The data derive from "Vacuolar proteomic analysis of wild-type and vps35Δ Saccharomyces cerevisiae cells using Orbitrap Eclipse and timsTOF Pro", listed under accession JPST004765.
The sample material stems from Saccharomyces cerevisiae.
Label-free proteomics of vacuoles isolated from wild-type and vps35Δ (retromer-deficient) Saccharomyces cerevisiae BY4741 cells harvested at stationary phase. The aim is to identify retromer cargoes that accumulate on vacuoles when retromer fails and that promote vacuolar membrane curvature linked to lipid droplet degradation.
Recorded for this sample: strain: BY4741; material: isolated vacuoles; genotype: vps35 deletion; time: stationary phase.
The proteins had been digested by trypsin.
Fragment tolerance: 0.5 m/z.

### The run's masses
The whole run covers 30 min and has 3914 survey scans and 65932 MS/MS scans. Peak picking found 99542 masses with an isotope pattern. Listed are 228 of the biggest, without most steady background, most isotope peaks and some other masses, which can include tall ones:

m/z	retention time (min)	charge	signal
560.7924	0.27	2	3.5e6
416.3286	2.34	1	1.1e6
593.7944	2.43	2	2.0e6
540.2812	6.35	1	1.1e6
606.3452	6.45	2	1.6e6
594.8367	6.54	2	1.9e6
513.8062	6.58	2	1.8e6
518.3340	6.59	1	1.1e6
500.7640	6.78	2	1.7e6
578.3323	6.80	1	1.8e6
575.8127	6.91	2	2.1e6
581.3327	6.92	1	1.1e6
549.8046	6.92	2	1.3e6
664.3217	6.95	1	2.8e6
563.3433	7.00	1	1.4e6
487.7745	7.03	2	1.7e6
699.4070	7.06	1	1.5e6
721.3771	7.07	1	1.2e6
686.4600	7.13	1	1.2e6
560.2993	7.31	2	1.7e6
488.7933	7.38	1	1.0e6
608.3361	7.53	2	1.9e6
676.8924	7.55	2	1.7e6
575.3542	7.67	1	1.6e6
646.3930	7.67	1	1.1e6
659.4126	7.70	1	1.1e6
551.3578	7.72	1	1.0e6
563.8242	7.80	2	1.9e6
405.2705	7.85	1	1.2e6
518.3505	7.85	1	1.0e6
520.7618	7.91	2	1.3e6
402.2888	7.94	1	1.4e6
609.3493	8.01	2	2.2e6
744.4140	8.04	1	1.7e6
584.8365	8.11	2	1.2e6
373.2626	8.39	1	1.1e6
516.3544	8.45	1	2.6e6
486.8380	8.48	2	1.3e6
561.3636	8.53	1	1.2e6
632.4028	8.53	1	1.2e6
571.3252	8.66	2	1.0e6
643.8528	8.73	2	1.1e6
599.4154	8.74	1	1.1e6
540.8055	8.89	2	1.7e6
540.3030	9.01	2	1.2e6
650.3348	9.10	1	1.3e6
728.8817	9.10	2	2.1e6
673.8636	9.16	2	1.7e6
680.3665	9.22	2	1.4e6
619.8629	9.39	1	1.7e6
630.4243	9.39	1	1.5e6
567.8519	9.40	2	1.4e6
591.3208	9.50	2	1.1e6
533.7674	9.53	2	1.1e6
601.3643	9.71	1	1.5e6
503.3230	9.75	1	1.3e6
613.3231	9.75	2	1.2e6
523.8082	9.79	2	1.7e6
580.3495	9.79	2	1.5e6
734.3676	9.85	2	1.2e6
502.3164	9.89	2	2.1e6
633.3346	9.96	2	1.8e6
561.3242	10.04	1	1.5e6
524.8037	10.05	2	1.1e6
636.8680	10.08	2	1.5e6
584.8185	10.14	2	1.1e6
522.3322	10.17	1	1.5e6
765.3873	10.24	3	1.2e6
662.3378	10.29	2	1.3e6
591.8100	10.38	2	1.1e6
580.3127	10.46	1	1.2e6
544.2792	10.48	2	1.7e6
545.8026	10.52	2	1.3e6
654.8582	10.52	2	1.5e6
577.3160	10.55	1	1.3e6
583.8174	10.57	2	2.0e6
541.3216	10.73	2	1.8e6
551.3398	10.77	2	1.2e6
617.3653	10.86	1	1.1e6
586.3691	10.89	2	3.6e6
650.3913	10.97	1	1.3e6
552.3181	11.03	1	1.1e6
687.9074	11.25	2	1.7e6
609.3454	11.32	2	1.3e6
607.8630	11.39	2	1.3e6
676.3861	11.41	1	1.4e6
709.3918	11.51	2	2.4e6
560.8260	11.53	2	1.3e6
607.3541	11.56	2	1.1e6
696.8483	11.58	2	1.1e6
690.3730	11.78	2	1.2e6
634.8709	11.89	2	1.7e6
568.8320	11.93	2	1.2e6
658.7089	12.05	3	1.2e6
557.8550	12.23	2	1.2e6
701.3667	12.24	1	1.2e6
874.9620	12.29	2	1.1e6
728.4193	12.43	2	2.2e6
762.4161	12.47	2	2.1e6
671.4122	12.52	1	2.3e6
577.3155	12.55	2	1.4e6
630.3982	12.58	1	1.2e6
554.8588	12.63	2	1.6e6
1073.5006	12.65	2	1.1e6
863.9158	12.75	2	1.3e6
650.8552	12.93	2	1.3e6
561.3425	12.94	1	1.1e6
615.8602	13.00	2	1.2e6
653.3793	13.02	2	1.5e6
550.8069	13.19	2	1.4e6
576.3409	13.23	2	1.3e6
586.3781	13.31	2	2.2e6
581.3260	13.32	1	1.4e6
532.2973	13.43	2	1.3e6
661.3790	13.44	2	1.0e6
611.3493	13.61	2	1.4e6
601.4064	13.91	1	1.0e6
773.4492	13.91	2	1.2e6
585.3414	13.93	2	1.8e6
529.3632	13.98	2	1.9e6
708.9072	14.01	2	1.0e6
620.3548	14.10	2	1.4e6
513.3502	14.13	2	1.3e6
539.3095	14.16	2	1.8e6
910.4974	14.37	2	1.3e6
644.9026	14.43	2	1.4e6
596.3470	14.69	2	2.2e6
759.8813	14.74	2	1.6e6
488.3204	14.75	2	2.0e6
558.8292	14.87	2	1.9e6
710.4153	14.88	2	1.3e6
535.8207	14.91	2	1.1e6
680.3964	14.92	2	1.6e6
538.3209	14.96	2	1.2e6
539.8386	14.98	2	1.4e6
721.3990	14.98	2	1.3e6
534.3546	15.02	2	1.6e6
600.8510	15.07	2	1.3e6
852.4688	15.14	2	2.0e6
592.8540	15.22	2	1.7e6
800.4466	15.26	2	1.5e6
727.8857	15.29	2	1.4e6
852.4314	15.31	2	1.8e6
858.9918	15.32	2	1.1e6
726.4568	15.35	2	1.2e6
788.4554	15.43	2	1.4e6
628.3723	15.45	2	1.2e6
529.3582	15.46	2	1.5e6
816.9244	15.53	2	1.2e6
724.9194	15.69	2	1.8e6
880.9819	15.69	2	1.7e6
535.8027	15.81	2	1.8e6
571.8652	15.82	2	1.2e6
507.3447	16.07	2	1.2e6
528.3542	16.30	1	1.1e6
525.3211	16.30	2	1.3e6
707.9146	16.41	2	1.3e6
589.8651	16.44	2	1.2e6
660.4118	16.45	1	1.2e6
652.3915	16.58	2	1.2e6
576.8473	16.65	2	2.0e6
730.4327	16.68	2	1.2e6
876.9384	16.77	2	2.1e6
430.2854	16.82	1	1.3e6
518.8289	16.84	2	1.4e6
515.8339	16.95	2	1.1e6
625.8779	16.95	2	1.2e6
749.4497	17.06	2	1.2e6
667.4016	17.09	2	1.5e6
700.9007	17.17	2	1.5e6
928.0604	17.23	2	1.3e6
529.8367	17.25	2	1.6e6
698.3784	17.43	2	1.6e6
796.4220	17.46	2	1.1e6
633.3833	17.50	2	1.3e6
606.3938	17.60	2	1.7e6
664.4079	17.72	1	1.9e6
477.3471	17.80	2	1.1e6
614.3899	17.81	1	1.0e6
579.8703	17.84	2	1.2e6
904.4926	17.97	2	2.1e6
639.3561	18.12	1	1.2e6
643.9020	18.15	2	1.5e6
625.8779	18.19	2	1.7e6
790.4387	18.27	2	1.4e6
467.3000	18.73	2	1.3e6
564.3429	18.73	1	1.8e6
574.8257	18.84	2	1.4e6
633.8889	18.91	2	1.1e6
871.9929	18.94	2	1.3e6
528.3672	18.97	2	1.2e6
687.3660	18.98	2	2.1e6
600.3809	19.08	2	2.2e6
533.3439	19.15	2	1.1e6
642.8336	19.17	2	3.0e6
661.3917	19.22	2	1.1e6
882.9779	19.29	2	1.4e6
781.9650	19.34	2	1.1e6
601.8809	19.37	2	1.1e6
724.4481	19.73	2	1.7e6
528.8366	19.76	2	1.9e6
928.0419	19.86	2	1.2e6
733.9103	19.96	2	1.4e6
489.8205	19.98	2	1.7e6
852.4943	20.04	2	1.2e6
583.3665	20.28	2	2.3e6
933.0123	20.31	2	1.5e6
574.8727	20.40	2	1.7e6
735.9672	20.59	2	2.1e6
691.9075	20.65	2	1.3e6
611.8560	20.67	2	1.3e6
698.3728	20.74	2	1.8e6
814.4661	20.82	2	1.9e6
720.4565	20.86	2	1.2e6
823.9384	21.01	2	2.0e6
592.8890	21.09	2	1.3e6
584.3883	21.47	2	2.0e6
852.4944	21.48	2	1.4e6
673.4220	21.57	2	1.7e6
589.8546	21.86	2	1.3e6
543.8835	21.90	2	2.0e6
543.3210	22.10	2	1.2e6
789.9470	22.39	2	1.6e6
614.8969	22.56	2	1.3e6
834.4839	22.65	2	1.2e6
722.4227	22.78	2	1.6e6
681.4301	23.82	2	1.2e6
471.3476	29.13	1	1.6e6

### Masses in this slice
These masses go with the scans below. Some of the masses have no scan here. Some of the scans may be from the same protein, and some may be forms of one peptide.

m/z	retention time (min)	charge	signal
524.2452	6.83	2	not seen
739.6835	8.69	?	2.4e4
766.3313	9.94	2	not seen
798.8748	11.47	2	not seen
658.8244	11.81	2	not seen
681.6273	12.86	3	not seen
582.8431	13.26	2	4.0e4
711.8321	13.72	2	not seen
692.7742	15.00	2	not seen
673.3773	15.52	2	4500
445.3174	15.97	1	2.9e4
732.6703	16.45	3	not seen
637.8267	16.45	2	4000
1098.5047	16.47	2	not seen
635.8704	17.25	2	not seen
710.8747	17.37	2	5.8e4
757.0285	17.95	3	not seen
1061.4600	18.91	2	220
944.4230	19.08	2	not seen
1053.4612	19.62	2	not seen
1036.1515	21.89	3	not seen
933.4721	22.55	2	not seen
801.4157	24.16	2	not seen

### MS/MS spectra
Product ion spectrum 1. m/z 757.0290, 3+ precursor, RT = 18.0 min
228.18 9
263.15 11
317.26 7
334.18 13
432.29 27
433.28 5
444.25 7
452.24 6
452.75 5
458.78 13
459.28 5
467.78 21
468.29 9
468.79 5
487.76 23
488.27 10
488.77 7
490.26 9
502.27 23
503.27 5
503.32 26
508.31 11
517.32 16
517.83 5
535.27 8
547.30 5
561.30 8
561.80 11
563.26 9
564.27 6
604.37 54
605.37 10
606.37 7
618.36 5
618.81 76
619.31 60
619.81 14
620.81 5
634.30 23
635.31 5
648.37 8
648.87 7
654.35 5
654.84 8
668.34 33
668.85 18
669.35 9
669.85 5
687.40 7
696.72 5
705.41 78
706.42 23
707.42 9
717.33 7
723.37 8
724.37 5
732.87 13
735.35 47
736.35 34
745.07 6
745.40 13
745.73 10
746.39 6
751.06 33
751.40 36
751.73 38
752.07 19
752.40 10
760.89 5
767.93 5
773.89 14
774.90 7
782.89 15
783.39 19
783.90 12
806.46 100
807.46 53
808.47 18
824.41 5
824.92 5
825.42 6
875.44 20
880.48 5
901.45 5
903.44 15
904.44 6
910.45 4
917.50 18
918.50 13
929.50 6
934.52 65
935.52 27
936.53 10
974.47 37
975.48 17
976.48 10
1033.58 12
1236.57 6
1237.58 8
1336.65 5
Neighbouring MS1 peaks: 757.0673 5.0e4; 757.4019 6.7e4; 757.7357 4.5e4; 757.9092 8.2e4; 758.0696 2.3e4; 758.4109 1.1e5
Candidate sequences:
  FAEGQATVSM(+15.99)SVAALPSSSQER 0.65
  anything else 0.35
Peak identities:
432.29 y3
433.28 y3 M+1
452.24 y8^2
502.27 y4-NH3
503.27 y4-NH3 M+1
563.26 b11^2
604.37 b6
605.37 b6 M+1
648.37 b13^2
687.40 b7-H2O
705.41 b7
706.42 b7 M+1
751.40 prec-H2O^3
782.89 y15^2
903.44 y8
904.44 y8 M+1
974.47 y9
975.48 y9 M+1

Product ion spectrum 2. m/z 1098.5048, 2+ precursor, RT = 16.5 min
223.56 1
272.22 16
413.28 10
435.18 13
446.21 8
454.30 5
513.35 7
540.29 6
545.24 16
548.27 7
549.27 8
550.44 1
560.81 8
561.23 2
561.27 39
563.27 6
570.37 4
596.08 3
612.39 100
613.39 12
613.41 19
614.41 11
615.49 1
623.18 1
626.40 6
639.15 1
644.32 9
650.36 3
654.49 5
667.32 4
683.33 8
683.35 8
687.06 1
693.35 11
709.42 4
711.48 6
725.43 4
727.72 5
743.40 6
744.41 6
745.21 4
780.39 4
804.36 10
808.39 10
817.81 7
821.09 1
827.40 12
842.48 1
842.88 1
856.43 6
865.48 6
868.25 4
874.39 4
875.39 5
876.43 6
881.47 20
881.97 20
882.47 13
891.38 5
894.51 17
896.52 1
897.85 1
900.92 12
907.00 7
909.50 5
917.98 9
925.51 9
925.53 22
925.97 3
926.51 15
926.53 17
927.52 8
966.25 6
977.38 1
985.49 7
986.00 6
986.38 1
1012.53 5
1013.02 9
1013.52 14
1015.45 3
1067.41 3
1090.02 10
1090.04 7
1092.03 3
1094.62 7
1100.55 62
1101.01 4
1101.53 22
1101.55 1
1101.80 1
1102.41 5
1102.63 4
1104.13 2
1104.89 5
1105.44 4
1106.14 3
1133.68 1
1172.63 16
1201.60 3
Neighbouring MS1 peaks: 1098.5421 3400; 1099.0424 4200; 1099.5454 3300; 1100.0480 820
Candidate sequences:
  GDFDLYPQGYDPTDPSRPR 0.98
Peak identities:
272.22 y2
435.18 b4
548.27 b5
612.39 y5
613.39 y5 M+1
683.35 a6
693.35 b6-H2O
709.42 y6-H2O
711.48 b6
743.40 y13^2
780.39 a7
808.39 b7
881.47 y15^2
925.53 y8
1012.53 y17^2

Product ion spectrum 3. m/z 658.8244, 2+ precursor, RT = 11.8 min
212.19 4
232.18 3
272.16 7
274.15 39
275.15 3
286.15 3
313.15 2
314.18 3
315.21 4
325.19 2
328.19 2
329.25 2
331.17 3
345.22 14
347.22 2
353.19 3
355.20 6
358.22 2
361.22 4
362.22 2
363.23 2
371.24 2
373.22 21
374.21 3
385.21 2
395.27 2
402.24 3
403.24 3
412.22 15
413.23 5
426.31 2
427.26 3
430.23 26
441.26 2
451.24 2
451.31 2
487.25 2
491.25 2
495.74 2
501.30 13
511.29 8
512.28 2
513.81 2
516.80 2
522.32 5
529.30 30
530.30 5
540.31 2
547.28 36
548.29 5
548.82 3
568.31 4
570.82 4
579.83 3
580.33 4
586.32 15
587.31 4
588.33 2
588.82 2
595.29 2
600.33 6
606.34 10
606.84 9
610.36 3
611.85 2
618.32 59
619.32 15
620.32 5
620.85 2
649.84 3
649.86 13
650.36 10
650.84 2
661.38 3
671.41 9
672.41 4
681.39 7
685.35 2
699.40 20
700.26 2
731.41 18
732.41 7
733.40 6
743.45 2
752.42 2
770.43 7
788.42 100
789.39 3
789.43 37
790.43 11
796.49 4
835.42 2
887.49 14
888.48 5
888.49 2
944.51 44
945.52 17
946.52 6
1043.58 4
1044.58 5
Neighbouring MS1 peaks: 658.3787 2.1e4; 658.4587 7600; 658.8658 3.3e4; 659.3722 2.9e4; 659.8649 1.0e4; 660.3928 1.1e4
Candidate sequences:
  SADVGVGIAGEEGR 0.99
Peak identities:
232.18 y2
274.15 b3
345.22 a4
355.20 b4-H2O
361.22 y3
373.22 b4
374.21 b4 M+1
402.24 a5
412.22 b5-H2O
430.23 b5
501.30 a6
511.29 b6-H2O
529.30 b6
547.28 y5
548.29 y5 M+1
568.31 b7-H2O
586.32 b7
587.31 b7 M+1
600.33 y6-H2O
606.34 y13-H2O^2
618.32 y6
619.32 y6 M+1
649.86 prec-H2O^2
671.41 a8
681.39 b8-H2O
699.40 b8
700.26 b8 M+1
731.41 y7
732.41 y7 M+1
752.42 b9-H2O
788.42 y8
789.39 y8 M+1
887.49 y9
888.48 y9 M+1
944.51 y10
945.52 y10 M+1
1043.58 y11

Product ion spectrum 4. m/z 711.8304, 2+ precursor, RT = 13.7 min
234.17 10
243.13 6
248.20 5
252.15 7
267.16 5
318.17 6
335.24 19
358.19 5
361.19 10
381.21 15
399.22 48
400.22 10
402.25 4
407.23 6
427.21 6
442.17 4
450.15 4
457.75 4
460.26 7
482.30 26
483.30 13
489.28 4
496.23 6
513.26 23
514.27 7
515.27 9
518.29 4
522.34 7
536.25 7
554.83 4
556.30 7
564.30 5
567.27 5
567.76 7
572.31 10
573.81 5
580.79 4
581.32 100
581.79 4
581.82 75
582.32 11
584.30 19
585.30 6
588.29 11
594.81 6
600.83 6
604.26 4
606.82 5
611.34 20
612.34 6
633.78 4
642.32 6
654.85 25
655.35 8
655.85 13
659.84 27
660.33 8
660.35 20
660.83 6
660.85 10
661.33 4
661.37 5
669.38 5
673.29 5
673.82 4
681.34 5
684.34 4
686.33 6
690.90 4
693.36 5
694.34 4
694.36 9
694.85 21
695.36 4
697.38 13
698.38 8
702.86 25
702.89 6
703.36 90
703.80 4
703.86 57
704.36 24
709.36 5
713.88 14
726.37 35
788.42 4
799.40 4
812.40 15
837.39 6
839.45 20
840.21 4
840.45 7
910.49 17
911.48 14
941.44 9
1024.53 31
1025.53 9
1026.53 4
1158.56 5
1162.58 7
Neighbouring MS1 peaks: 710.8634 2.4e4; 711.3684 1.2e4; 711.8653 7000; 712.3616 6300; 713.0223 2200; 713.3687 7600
Candidate sequences:
  NFHNAIDEFSTK 0.90
Peak identities:
234.17 a2
248.20 y2
318.17 y3-NH3
335.24 y3
381.21 b3-H2O
399.22 b3
400.22 b3 M+1
482.30 y4
496.23 b4-NH3
513.26 b4
514.27 b4 M+1
556.30 a5
567.27 b5-NH3
572.31 y10-H2O^2
581.32 y10^2
584.30 b5
585.30 b5 M+1
588.29 b10^2
611.34 y5
612.34 y5 M+1
654.85 y11^2
669.38 a6
697.38 b6
702.86 prec-H2O^2
709.36 y6-NH3
726.37 y6
812.40 b7
839.45 y7
910.49 y8
941.44 b8
1024.53 y9
1025.53 y9 M+1
1158.56 b10-NH3

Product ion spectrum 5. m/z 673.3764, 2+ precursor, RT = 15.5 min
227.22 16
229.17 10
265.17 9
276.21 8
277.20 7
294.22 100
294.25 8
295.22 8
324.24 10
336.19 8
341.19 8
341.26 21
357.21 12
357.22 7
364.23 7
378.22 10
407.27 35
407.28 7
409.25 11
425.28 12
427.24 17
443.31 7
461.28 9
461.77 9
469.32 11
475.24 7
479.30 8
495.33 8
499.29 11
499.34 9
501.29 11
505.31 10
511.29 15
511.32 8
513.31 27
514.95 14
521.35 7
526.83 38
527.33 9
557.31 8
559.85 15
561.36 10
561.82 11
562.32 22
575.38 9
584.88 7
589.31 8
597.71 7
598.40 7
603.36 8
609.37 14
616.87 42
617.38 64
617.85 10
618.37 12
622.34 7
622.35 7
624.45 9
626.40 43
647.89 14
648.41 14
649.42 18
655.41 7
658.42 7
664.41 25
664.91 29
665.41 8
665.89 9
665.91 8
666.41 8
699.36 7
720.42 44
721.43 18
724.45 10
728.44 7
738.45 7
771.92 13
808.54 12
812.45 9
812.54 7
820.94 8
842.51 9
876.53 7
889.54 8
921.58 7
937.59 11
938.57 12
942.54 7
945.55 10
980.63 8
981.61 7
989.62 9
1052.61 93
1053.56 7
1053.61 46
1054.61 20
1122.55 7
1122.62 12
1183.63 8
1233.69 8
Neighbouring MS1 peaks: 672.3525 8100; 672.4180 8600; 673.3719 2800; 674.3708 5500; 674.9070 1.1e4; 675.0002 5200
Candidate sequences:
  INEIRPLTDFK 0.99
Peak identities:
276.21 y2-H2O
294.22 y2
357.21 b3
409.25 y3
495.33 y8^2
526.83 b9^2
559.85 y9^2
598.40 a5
609.37 b5-NH3
616.87 y10^2
626.40 b5
664.41 prec-H2O^2
720.42 y6
721.43 y6 M+1
876.53 y7
937.59 b8
989.62 y8
1052.61 b9
1053.56 b9 M+1

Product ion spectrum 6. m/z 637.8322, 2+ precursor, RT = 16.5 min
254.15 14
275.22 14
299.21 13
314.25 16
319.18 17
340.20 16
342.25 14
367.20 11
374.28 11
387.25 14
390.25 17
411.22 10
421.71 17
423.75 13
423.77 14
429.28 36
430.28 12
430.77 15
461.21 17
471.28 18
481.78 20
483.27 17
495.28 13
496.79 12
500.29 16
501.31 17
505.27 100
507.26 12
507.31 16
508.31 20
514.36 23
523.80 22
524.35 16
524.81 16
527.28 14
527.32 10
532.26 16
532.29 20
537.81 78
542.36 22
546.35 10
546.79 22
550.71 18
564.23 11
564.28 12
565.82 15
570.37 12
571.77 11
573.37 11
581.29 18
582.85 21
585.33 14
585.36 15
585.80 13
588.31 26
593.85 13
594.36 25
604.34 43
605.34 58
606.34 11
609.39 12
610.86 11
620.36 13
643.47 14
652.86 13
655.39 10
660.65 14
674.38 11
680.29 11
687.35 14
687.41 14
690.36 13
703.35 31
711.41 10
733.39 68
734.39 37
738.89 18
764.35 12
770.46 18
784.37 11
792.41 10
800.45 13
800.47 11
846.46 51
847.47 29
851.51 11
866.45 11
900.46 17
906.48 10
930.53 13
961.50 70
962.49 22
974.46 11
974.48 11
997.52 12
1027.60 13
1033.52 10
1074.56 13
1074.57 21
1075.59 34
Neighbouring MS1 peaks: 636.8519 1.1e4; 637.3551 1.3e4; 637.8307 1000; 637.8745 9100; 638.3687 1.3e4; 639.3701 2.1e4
Candidate sequences:
  TVLDLEVN(+0.98)NTR 0.80
  TVLDLEVNN(+0.98)TR 0.20
These differ only in where the modification sits.
Peak identities for the leading candidate:
314.25 b3
390.25 y3
411.22 b4-H2O
429.28 b4
430.28 b4 M+1
505.27 y4
524.35 b5-H2O
537.81 y9^2
542.36 b5
604.34 y5
733.39 y6
734.39 y6 M+1
770.46 b7
846.46 y7
847.47 y7 M+1
961.50 y8
962.49 y8 M+1
1074.57 y9

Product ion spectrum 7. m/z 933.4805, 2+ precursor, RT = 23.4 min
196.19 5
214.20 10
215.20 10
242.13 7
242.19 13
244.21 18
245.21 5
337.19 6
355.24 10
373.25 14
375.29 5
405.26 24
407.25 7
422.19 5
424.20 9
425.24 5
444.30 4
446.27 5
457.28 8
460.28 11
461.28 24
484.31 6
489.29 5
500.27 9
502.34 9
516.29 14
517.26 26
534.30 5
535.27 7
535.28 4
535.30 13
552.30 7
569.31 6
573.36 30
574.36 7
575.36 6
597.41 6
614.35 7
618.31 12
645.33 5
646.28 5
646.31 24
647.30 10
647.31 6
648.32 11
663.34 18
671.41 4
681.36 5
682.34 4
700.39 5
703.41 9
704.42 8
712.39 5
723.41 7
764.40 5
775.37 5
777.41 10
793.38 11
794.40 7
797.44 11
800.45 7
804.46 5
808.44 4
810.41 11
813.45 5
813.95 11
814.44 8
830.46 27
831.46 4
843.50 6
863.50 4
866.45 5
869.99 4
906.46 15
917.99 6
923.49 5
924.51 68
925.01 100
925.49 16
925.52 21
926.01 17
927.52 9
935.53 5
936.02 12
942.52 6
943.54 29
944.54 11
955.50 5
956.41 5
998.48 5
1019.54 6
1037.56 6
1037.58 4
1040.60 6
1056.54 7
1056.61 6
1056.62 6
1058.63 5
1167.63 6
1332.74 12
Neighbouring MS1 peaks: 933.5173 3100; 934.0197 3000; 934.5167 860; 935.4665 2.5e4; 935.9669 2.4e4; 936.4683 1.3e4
Candidate sequences:
  QLYEEFLLQEISEPK 0.99
Peak identities:
214.20 a2
242.19 b2
244.21 y2
355.24 y3-H2O
373.25 y3
405.26 b3
460.28 y4
516.29 b4-H2O
517.26 b4-NH3
534.30 b4
573.36 y5
574.36 y5 M+1
645.33 b5-H2O
646.31 b5-NH3
647.30 b5-NH3 M+1
663.34 b5
793.38 b6-NH3
794.40 b6-NH3 M+1
810.41 b6
830.46 y7
831.46 y7 M+1
906.46 b7-NH3
923.49 b7
924.51 prec-H2O^2
943.54 y8
944.54 y8 M+1
1019.54 b8-NH3
1056.54 y9
1332.74 y11

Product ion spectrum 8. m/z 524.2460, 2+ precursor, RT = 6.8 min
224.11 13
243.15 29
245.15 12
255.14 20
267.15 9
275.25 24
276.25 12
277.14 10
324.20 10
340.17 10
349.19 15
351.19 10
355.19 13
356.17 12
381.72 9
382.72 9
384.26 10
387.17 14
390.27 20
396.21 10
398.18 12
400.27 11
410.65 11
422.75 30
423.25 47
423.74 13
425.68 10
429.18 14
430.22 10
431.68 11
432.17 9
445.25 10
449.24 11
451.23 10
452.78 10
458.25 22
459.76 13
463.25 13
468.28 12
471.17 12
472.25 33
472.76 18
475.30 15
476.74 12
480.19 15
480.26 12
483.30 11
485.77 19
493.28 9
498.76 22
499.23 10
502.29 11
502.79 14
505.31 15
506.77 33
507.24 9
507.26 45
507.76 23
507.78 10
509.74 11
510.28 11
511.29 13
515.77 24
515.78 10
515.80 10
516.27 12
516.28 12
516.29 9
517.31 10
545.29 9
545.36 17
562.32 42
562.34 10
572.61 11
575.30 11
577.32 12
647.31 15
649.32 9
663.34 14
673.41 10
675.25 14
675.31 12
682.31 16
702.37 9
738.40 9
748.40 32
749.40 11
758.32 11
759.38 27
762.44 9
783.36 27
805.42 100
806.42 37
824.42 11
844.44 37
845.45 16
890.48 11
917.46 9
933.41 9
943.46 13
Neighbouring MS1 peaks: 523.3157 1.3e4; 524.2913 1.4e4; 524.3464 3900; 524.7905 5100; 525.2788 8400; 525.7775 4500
Candidate sequences:
  NQGWGDDKK 0.99
Peak identities:
243.15 b2
275.25 y2
390.27 y3
505.31 y4
562.32 y5
748.40 y6
749.40 y6 M+1
805.42 y7
806.42 y7 M+1
933.41 y8

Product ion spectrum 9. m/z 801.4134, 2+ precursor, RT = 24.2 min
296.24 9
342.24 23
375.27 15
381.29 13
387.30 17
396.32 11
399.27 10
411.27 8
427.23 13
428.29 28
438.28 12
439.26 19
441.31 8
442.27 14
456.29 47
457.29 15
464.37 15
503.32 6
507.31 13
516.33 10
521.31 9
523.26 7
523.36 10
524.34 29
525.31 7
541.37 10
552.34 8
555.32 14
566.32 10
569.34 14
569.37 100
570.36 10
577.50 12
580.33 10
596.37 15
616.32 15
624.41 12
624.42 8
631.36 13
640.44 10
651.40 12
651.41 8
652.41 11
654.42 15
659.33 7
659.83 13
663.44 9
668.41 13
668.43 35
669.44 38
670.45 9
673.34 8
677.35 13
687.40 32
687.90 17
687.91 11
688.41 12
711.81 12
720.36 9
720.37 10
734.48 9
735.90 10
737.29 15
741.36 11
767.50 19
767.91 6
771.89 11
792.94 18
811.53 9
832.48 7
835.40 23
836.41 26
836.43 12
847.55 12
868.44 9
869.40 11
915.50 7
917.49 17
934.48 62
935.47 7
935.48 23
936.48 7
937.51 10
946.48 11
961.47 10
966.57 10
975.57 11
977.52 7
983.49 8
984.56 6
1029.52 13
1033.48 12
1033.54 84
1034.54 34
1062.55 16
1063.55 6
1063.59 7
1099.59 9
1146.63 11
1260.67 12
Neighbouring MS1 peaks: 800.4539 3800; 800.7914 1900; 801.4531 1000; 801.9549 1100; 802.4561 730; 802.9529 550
Candidate sequences:
  DLLNLVVDESEIDK 0.99
Peak identities:
342.24 b3
375.27 y3
428.29 a4
438.28 b4-H2O
439.26 b4-NH3
456.29 b4
457.29 b4 M+1
541.37 a5
552.34 b5-NH3
569.37 b5
570.36 b5 M+1
640.44 a6
651.40 b6-NH3
668.43 b6
687.40 y12^2
720.37 y6
767.50 b7
835.40 y7
917.49 y8-NH3
934.48 y8
935.47 y8 M+1
983.49 a9
1033.54 y9
1034.54 y9 M+1
1146.63 y10
1260.67 y11

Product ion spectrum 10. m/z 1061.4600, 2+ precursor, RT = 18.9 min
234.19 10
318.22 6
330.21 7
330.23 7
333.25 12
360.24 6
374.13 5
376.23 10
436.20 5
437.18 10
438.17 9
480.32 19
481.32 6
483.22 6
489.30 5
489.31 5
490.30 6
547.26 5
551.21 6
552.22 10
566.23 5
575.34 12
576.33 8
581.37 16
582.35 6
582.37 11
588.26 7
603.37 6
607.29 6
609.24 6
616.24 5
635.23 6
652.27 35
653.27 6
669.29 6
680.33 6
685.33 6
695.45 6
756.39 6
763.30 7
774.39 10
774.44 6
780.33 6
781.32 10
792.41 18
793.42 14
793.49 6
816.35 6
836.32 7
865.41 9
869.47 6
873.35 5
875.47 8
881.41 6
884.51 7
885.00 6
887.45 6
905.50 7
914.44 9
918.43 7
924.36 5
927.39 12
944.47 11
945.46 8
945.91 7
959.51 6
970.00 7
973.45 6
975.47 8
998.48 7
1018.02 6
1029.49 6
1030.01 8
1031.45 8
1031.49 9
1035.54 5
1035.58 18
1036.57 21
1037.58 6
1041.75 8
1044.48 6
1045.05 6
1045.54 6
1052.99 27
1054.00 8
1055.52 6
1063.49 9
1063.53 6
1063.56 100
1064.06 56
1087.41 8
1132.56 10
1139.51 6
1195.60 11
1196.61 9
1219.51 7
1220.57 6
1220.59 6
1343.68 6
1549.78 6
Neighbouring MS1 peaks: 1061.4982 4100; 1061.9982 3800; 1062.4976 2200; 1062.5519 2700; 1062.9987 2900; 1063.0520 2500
Candidate sequences:
  SM(+15.99)SDNTQFC(+57.02)PEDLTFVSK 0.99
Peak identities:
234.19 y2
333.25 y3
437.18 b4
480.32 y4
481.32 y4 M+1
551.21 b5
581.37 y5
582.35 y5 M+1
635.23 b6-NH3
652.27 b6
653.27 b6 M+1
763.30 b7-NH3
780.33 b7
792.41 y7-NH3
927.39 b8
944.47 y16^2
1018.02 y17^2
1035.58 y9
1087.41 b9
1195.60 y10
1196.61 y10 M+1

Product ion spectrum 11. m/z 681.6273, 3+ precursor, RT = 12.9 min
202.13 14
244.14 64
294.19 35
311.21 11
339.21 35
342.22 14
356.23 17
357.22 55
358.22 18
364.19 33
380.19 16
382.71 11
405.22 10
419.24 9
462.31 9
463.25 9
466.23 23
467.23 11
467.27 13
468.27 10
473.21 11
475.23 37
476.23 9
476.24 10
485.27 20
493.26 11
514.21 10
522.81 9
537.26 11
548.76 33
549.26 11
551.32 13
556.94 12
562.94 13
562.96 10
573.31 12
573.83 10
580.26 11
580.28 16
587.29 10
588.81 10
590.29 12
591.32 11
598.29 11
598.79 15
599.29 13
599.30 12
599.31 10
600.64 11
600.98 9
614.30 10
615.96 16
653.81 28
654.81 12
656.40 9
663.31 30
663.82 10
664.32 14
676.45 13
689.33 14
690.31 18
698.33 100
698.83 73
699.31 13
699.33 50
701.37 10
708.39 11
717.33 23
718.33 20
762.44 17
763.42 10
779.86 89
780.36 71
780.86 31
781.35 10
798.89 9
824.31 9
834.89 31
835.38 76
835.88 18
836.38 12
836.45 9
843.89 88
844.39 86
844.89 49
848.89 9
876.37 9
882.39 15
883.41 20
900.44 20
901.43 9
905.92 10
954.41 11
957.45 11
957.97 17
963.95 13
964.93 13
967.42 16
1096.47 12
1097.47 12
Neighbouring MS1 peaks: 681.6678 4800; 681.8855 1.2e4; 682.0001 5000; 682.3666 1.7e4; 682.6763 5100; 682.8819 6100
Candidate sequences:
  ENIQYAEVESYHNMC(+57.02)R 0.99
Peak identities:
244.14 b2
339.21 b3-H2O
357.22 b3
358.22 b3 M+1
466.23 y3
485.27 b4
548.76 y8^2
580.28 y4
598.29 y9^2
663.82 b11^2
698.33 y11^2
701.37 b6-H2O
717.33 y5
779.86 y12^2
843.89 y13^2
900.44 y14^2
957.45 y15^2
967.42 y7
1096.47 y8

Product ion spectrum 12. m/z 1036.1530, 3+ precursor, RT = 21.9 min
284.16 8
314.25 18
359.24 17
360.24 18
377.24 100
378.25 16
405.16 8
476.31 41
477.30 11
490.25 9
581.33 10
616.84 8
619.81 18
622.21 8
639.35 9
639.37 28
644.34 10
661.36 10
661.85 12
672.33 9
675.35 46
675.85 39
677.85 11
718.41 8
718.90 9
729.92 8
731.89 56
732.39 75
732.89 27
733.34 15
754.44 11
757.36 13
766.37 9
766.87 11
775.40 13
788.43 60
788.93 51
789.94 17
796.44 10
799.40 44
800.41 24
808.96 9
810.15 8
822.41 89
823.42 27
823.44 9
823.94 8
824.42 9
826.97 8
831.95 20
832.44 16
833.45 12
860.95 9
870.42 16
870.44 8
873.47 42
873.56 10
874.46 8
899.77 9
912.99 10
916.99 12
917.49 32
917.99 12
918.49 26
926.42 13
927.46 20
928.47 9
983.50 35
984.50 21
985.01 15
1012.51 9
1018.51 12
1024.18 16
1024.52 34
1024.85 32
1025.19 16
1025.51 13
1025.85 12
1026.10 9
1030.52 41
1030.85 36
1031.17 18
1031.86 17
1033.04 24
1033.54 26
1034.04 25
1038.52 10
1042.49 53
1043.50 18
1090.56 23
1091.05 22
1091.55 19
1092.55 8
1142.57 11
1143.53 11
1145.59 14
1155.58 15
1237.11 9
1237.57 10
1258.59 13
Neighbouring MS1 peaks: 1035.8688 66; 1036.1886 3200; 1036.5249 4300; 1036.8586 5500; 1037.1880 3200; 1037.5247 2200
Candidate sequences:
  VHNNDEIPADMILLSTSDVDGAC(+57.02)YVETK 0.99
Peak identities:
359.24 y3-H2O
360.24 y3-NH3
377.24 y3
378.25 y3 M+1
476.31 y4
477.30 y4 M+1
639.37 y5
675.35 b12^2
731.89 b13^2
766.37 y14^2
788.43 b14^2
799.40 y6
800.41 y6 M+1
822.41 b7
823.42 b7 M+1
831.95 b15^2
870.42 y7
873.47 b16-H2O^2
927.46 y8
928.47 y8 M+1
983.50 b18^2
1030.52 prec-H2O^3
1033.04 b19^2
1042.49 y9
1043.50 y9 M+1
1090.56 b20^2

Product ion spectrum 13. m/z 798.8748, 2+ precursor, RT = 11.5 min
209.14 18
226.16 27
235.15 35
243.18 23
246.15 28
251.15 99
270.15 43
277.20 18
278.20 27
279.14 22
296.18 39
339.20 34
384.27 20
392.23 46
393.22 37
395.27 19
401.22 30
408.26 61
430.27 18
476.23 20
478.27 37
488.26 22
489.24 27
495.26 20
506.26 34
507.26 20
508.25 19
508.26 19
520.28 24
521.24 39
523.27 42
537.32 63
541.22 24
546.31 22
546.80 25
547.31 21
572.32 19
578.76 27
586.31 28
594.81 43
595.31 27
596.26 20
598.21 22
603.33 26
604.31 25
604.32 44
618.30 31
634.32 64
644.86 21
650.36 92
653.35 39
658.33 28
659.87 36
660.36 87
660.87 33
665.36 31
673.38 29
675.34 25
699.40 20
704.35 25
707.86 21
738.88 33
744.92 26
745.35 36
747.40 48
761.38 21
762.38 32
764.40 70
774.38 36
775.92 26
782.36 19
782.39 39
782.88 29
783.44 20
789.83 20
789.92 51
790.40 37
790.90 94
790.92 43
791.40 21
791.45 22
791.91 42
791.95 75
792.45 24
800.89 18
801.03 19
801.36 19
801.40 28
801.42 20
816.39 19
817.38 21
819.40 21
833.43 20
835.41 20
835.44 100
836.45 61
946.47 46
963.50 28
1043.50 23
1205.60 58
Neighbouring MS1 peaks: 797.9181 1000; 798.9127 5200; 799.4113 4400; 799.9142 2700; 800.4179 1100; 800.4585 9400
Candidate sequences:
  DYLNQQANNQFNK 0.99
Peak identities:
243.18 y2-H2O
251.15 a2
279.14 b2
392.23 b3
408.26 y3
478.27 a4
488.26 b4-H2O
489.24 b4-NH3
506.26 b4
546.31 y9^2
603.33 y10^2
634.32 b5
650.36 y5
659.87 y11^2
762.38 b6
764.40 y6
789.92 prec-H2O^2
816.39 b7-NH3
833.43 b7
835.44 y7
836.45 y7 M+1
963.50 y8
1043.50 b9-H2O
1205.60 y10

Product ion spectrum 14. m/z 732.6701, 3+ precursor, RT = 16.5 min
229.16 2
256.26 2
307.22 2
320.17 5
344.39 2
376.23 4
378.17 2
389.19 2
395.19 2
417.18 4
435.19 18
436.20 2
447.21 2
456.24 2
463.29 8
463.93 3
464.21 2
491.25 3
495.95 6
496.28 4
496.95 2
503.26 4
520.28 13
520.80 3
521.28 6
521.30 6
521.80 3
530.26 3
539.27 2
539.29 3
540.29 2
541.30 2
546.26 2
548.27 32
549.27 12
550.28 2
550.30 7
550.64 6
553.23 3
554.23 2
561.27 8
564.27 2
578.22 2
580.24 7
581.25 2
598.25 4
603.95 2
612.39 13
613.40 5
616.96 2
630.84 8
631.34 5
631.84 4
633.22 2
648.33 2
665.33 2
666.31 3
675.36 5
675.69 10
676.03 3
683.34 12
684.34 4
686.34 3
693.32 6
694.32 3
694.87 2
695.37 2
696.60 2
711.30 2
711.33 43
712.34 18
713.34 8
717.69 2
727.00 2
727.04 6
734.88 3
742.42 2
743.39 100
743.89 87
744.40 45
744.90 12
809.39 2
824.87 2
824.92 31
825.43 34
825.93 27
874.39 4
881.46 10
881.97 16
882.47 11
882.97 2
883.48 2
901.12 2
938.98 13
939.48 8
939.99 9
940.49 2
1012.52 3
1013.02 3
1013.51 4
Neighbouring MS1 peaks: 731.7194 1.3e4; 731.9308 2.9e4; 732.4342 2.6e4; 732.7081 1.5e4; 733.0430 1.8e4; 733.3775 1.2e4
Same neutral mass as scan 2, at another charge and at about the same time. Recurring here: that scan's b4, b5, b6, y5, y13^2, y15^2 and y17^2.
Candidate sequences:
  GDFDLYPQGYDPTDPSRPR 0.99
Peak identities:
320.17 b3
417.18 b4-H2O
435.19 b4
436.20 b4 M+1
520.28 a5
520.80 y9^2
530.26 b5-H2O
548.27 b5
549.27 b5 M+1
612.39 y5
613.40 y5 M+1
630.84 y11^2
675.69 y17^3 or b12-H2O^2
683.34 a6
693.32 b6-H2O
694.32 b6-H2O M+1
694.87 y12^2
711.33 b6
712.34 b6 M+1
743.39 y13^2
824.92 y14^2
881.46 y15^2
938.98 y16^2
1012.52 y17^2

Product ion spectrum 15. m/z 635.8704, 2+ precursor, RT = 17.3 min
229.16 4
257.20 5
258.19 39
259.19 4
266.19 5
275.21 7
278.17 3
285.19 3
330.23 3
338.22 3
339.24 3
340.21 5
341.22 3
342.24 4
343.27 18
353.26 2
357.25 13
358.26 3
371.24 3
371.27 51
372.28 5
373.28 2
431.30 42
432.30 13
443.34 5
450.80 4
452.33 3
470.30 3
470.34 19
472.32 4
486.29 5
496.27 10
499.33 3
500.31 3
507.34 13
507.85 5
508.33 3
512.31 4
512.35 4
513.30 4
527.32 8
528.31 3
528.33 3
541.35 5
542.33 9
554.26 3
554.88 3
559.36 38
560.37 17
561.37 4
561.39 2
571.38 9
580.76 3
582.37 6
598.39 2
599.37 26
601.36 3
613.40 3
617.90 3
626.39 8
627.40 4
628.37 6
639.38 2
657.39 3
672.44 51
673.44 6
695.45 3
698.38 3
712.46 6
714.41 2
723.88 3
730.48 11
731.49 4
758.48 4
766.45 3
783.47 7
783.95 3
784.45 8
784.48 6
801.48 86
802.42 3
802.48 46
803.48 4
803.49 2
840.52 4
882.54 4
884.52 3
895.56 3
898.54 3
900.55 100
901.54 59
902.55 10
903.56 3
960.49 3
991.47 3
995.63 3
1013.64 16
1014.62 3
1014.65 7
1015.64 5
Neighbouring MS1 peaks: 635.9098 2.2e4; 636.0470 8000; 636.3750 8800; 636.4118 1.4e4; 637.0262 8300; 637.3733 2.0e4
Candidate sequences:
  SGLIVEIQGVQK 0.99
Peak identities:
257.20 y2-H2O
258.19 b3
275.21 y2
343.27 a4
353.26 b4-H2O
357.25 y3-NH3
358.26 y3-NH3 M+1
371.27 b4
372.28 b4 M+1
431.30 y4
432.30 y4 M+1
452.33 b5-H2O
470.34 b5
507.34 y9^2
541.35 y5-H2O
542.33 y5-NH3
559.36 y5
560.37 y5 M+1
571.38 a6
599.37 b6
672.44 y6
673.44 y6 M+1
712.46 b7
783.47 y7-H2O
784.45 y7-NH3
801.48 y7
802.42 y7 M+1
840.52 b8
882.54 y8-H2O
900.55 y8
901.54 y8 M+1
995.63 y9-H2O
1013.64 y9
1014.62 y9 M+1

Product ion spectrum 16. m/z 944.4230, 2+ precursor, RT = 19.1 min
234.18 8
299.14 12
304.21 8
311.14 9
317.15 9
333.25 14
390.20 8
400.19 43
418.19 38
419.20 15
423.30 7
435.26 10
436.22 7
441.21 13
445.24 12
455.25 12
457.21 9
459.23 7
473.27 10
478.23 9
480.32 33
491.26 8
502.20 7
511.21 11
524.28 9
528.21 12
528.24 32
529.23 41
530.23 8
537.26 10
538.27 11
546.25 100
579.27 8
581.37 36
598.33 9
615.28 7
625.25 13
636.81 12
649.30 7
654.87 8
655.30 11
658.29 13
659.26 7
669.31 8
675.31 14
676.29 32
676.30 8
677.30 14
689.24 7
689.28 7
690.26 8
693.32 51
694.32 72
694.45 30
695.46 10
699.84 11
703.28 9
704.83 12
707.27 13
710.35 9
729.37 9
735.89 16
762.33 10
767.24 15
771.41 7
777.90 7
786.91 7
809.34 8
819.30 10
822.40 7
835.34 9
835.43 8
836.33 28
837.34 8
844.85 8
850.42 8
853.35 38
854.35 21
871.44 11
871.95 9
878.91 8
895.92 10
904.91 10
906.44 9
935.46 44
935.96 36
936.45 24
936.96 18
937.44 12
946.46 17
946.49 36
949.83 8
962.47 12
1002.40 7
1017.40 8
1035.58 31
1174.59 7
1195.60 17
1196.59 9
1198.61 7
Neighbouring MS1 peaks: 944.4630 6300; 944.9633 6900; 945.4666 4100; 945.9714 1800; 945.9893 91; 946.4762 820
Relative to scan 10, the neutral mass is about 234.07 Da lighter. Recurring here: scan 10's y2, y3, y4, y5, y9 and y10. Shifted by that mass: scan 10's b5 to 317.15 (b3 here), b6 to 418.19 (b4 here), b7 to 546.25 (b5 here), b8 to 693.32 (b6 here), b9 to 853.35 (b7 here).
Candidate sequences:
  SDNTQFC(+57.02)PEDLTFVSK 0.99
Peak identities:
234.18 y2
299.14 b3-H2O
317.15 b3
333.25 y3
390.20 a4
400.19 b4-H2O
418.19 b4
419.20 b4 M+1
480.32 y4
528.24 b5-H2O
529.23 b5-NH3
530.23 b5-NH3 M+1
546.25 b5
581.37 y5
598.33 y10^2
675.31 b6-H2O
676.29 b6-NH3
693.32 b6
694.32 y6
735.89 y12^2
809.34 y7
835.34 b7-H2O
836.33 b7-NH3
837.34 b7-NH3 M+1
853.35 b7
854.35 b7 M+1
935.46 prec-H2O^2
1035.58 y9
1195.60 y10
1196.59 y10 M+1

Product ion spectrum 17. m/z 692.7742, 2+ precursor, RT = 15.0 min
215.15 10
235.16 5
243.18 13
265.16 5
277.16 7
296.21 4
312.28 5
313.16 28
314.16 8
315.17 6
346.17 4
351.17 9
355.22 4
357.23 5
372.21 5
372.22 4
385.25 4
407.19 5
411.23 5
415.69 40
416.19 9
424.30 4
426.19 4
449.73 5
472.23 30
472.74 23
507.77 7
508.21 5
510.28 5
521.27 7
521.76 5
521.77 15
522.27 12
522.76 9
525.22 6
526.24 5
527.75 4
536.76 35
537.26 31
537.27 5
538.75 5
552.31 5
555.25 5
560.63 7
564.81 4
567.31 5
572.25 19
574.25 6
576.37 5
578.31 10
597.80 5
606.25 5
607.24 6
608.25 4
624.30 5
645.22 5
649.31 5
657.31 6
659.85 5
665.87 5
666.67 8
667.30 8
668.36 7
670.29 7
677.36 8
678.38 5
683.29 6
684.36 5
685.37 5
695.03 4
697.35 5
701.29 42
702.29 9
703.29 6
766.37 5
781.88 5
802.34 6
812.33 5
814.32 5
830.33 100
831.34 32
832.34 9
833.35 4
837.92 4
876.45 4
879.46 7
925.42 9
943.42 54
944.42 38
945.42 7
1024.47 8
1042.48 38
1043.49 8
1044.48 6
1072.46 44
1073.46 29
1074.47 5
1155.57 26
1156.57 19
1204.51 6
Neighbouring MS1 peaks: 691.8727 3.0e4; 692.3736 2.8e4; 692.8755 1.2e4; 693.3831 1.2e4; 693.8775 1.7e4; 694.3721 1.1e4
Candidate sequences:
  HSMSEEELEMY 0.95
Peak identities:
313.16 y2
351.17 b6^2
415.69 b7^2
472.23 b8^2
536.76 b9^2
537.27 y4-H2O
555.25 y4
572.25 b5
683.29 b6-H2O
701.29 b6
702.29 b6 M+1
802.34 a7
812.33 b7-H2O
830.33 b7
831.34 b7 M+1
925.42 b8-H2O
943.42 b8
944.42 b8 M+1
1072.46 b9
1073.46 b9 M+1

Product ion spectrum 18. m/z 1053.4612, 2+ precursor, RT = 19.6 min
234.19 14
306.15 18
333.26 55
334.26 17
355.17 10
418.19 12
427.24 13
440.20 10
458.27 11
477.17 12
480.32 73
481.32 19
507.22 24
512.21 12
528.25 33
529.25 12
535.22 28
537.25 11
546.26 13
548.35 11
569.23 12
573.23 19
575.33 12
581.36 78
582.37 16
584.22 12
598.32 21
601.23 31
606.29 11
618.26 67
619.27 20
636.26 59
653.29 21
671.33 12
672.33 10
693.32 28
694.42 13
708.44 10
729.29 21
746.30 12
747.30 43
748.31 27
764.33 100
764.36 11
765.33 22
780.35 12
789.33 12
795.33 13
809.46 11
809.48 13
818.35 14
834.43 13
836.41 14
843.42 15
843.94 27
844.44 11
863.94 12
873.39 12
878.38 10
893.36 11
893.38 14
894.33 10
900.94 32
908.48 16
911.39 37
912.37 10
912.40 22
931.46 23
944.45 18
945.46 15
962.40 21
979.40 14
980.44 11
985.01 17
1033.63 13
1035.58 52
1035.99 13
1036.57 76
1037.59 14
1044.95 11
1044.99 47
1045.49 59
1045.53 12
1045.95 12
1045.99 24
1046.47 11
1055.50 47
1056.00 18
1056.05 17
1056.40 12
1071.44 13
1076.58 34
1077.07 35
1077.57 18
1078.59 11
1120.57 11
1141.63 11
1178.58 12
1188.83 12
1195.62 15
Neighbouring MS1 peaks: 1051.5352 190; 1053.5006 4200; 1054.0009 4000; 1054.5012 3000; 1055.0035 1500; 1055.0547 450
Compared with scan 10, this peptide measures about 16.00 Da lighter. Recurring here: that scan's y2, y3, y4, y5, y9, y10 and y16^2. Moved by the same mass: that scan's b5 to 535.22, b6 to 636.26, b7 to 764.33, b8 to 911.39, b9 to 1071.44.
Candidate sequences:
  SMSDNTQFC(+57.02)PEDLTFVSK 0.99
Peak identities:
234.19 y2
306.15 b3
333.26 y3
480.32 y4
481.32 y4 M+1
507.22 a5
535.22 b5
581.36 y5
582.37 y5 M+1
598.32 y10^2
618.26 b6-H2O
636.26 b6
694.42 y6
746.30 b7-H2O
747.30 b7-NH3
748.31 b7-NH3 M+1
764.33 b7
809.48 y7
843.42 y14^2
893.38 b8-H2O
900.94 y15^2
911.39 b8
912.37 b8 M+1
944.45 y16^2
1035.58 y9
1071.44 b9
1178.58 y10-NH3
1195.62 y10

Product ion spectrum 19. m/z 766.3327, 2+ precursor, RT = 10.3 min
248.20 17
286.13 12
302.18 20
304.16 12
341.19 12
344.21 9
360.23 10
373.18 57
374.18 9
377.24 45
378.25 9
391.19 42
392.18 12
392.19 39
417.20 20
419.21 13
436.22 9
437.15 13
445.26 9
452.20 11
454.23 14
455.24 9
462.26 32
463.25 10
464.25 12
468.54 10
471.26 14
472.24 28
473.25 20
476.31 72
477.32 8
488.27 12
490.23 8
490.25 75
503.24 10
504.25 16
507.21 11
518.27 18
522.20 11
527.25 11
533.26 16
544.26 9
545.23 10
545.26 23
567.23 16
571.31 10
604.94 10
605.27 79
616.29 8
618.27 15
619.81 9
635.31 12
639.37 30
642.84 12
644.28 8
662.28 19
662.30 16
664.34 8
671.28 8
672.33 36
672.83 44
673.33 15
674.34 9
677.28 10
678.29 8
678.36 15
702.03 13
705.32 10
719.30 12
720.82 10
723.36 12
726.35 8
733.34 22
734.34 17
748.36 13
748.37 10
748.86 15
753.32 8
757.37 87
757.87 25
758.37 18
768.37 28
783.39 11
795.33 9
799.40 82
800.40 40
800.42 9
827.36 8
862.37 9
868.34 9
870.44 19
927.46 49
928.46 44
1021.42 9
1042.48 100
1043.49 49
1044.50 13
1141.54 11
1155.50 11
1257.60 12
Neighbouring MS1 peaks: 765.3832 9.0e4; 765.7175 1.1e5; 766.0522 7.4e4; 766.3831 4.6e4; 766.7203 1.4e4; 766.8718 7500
Relative to scan 12, the neutral mass is about 1574.79 Da lighter. Recurring here: that scan's y3, y4, y5, y6, y7, y8 and y9.
Candidate sequences:
  STSDVDGAC(+57.02)YVETK 0.99
Peak identities:
248.20 y2 or a3
360.23 y3-NH3
373.18 b4-H2O
374.18 b4-H2O M+1
377.24 y3
378.25 y3 M+1
391.19 b4
392.18 b4 M+1
462.26 a5
464.25 y8^2
472.24 b5-H2O
476.31 y4
477.32 y4 M+1
490.25 b5
571.31 y10^2
605.27 b6
639.37 y5
644.28 b7-H2O
662.28 b7
672.33 y12^2
733.34 b8
757.37 prec-H2O^2
799.40 y6
800.40 y6 M+1
870.44 y7
927.46 y8
1042.48 y9
1043.49 y9 M+1
1141.54 y10
1155.50 b11

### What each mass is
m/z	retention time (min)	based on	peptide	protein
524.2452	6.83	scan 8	NQGWGDDKK	STM1
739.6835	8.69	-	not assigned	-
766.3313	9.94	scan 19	STSDVDGAC(+57.02)YVETK	DNF2
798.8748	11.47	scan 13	DYLNQQANNQFNK	STM1
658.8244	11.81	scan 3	SADVGVGIAGEEGR	DNF2
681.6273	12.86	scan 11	ENIQYAEVESYHNMC(+57.02)R	KTR4
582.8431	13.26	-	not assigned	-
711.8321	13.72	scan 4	NFHNAIDEFSTK	DNF2
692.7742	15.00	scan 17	HSMSEEELEMY	KTR4
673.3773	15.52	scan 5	INEIRPLTDFK	DNF2
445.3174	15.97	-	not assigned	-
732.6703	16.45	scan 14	GDFDLYPQGYDPTDPSRPR	DNF2
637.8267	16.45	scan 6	TVLDLEVN(+0.98)NTR (site uncertain)	DNF2
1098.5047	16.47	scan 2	GDFDLYPQGYDPTDPSRPR	DNF2
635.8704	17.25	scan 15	SGLIVEIQGVQK	DNF2
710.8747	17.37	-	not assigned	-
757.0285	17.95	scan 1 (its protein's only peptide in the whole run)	FAEGQATVSM(+15.99)SVAALPSSSQER (uncertain)	Uncharacterized protein (A7A2D6), if the peptide is right (rests on one peptide)
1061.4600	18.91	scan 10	SM(+15.99)SDNTQFC(+57.02)PEDLTFVSK	DNF2
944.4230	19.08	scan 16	SDNTQFC(+57.02)PEDLTFVSK	DNF2
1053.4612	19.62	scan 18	SMSDNTQFC(+57.02)PEDLTFVSK	DNF2
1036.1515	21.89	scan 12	VHNNDEIPADMILLSTSDVDGAC(+57.02)YVETK	DNF2
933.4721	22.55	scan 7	QLYEEFLLQEISEPK	KTR4
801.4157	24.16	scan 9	DLLNLVVDESEIDK	LEC1

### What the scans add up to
- Scans 2, 3, 4, 5, 6, 10, 12, 14, 15, 16, 18 and 19: 10 peptides of Phospholipid-transporting ATPase DNF2 (DNF2, Q12675). These scans cover residues 178-189, 304-314, 454-481, 777-794, 866-877, 1183-1196 and 1461-1490 of its 1612 residues.
- Scans 7, 11 and 17: 3 peptides of Probable mannosyltransferase KTR4 (KTR4, P38131). These scans cover residues 104-118, 225-240 and 454-464 of its 464 residues.
- Scans 8 and 13: 2 peptides of Suppressor protein STM1 (STM1, P39015). These scans cover residues 107-115 and 153-165 of its 273 residues.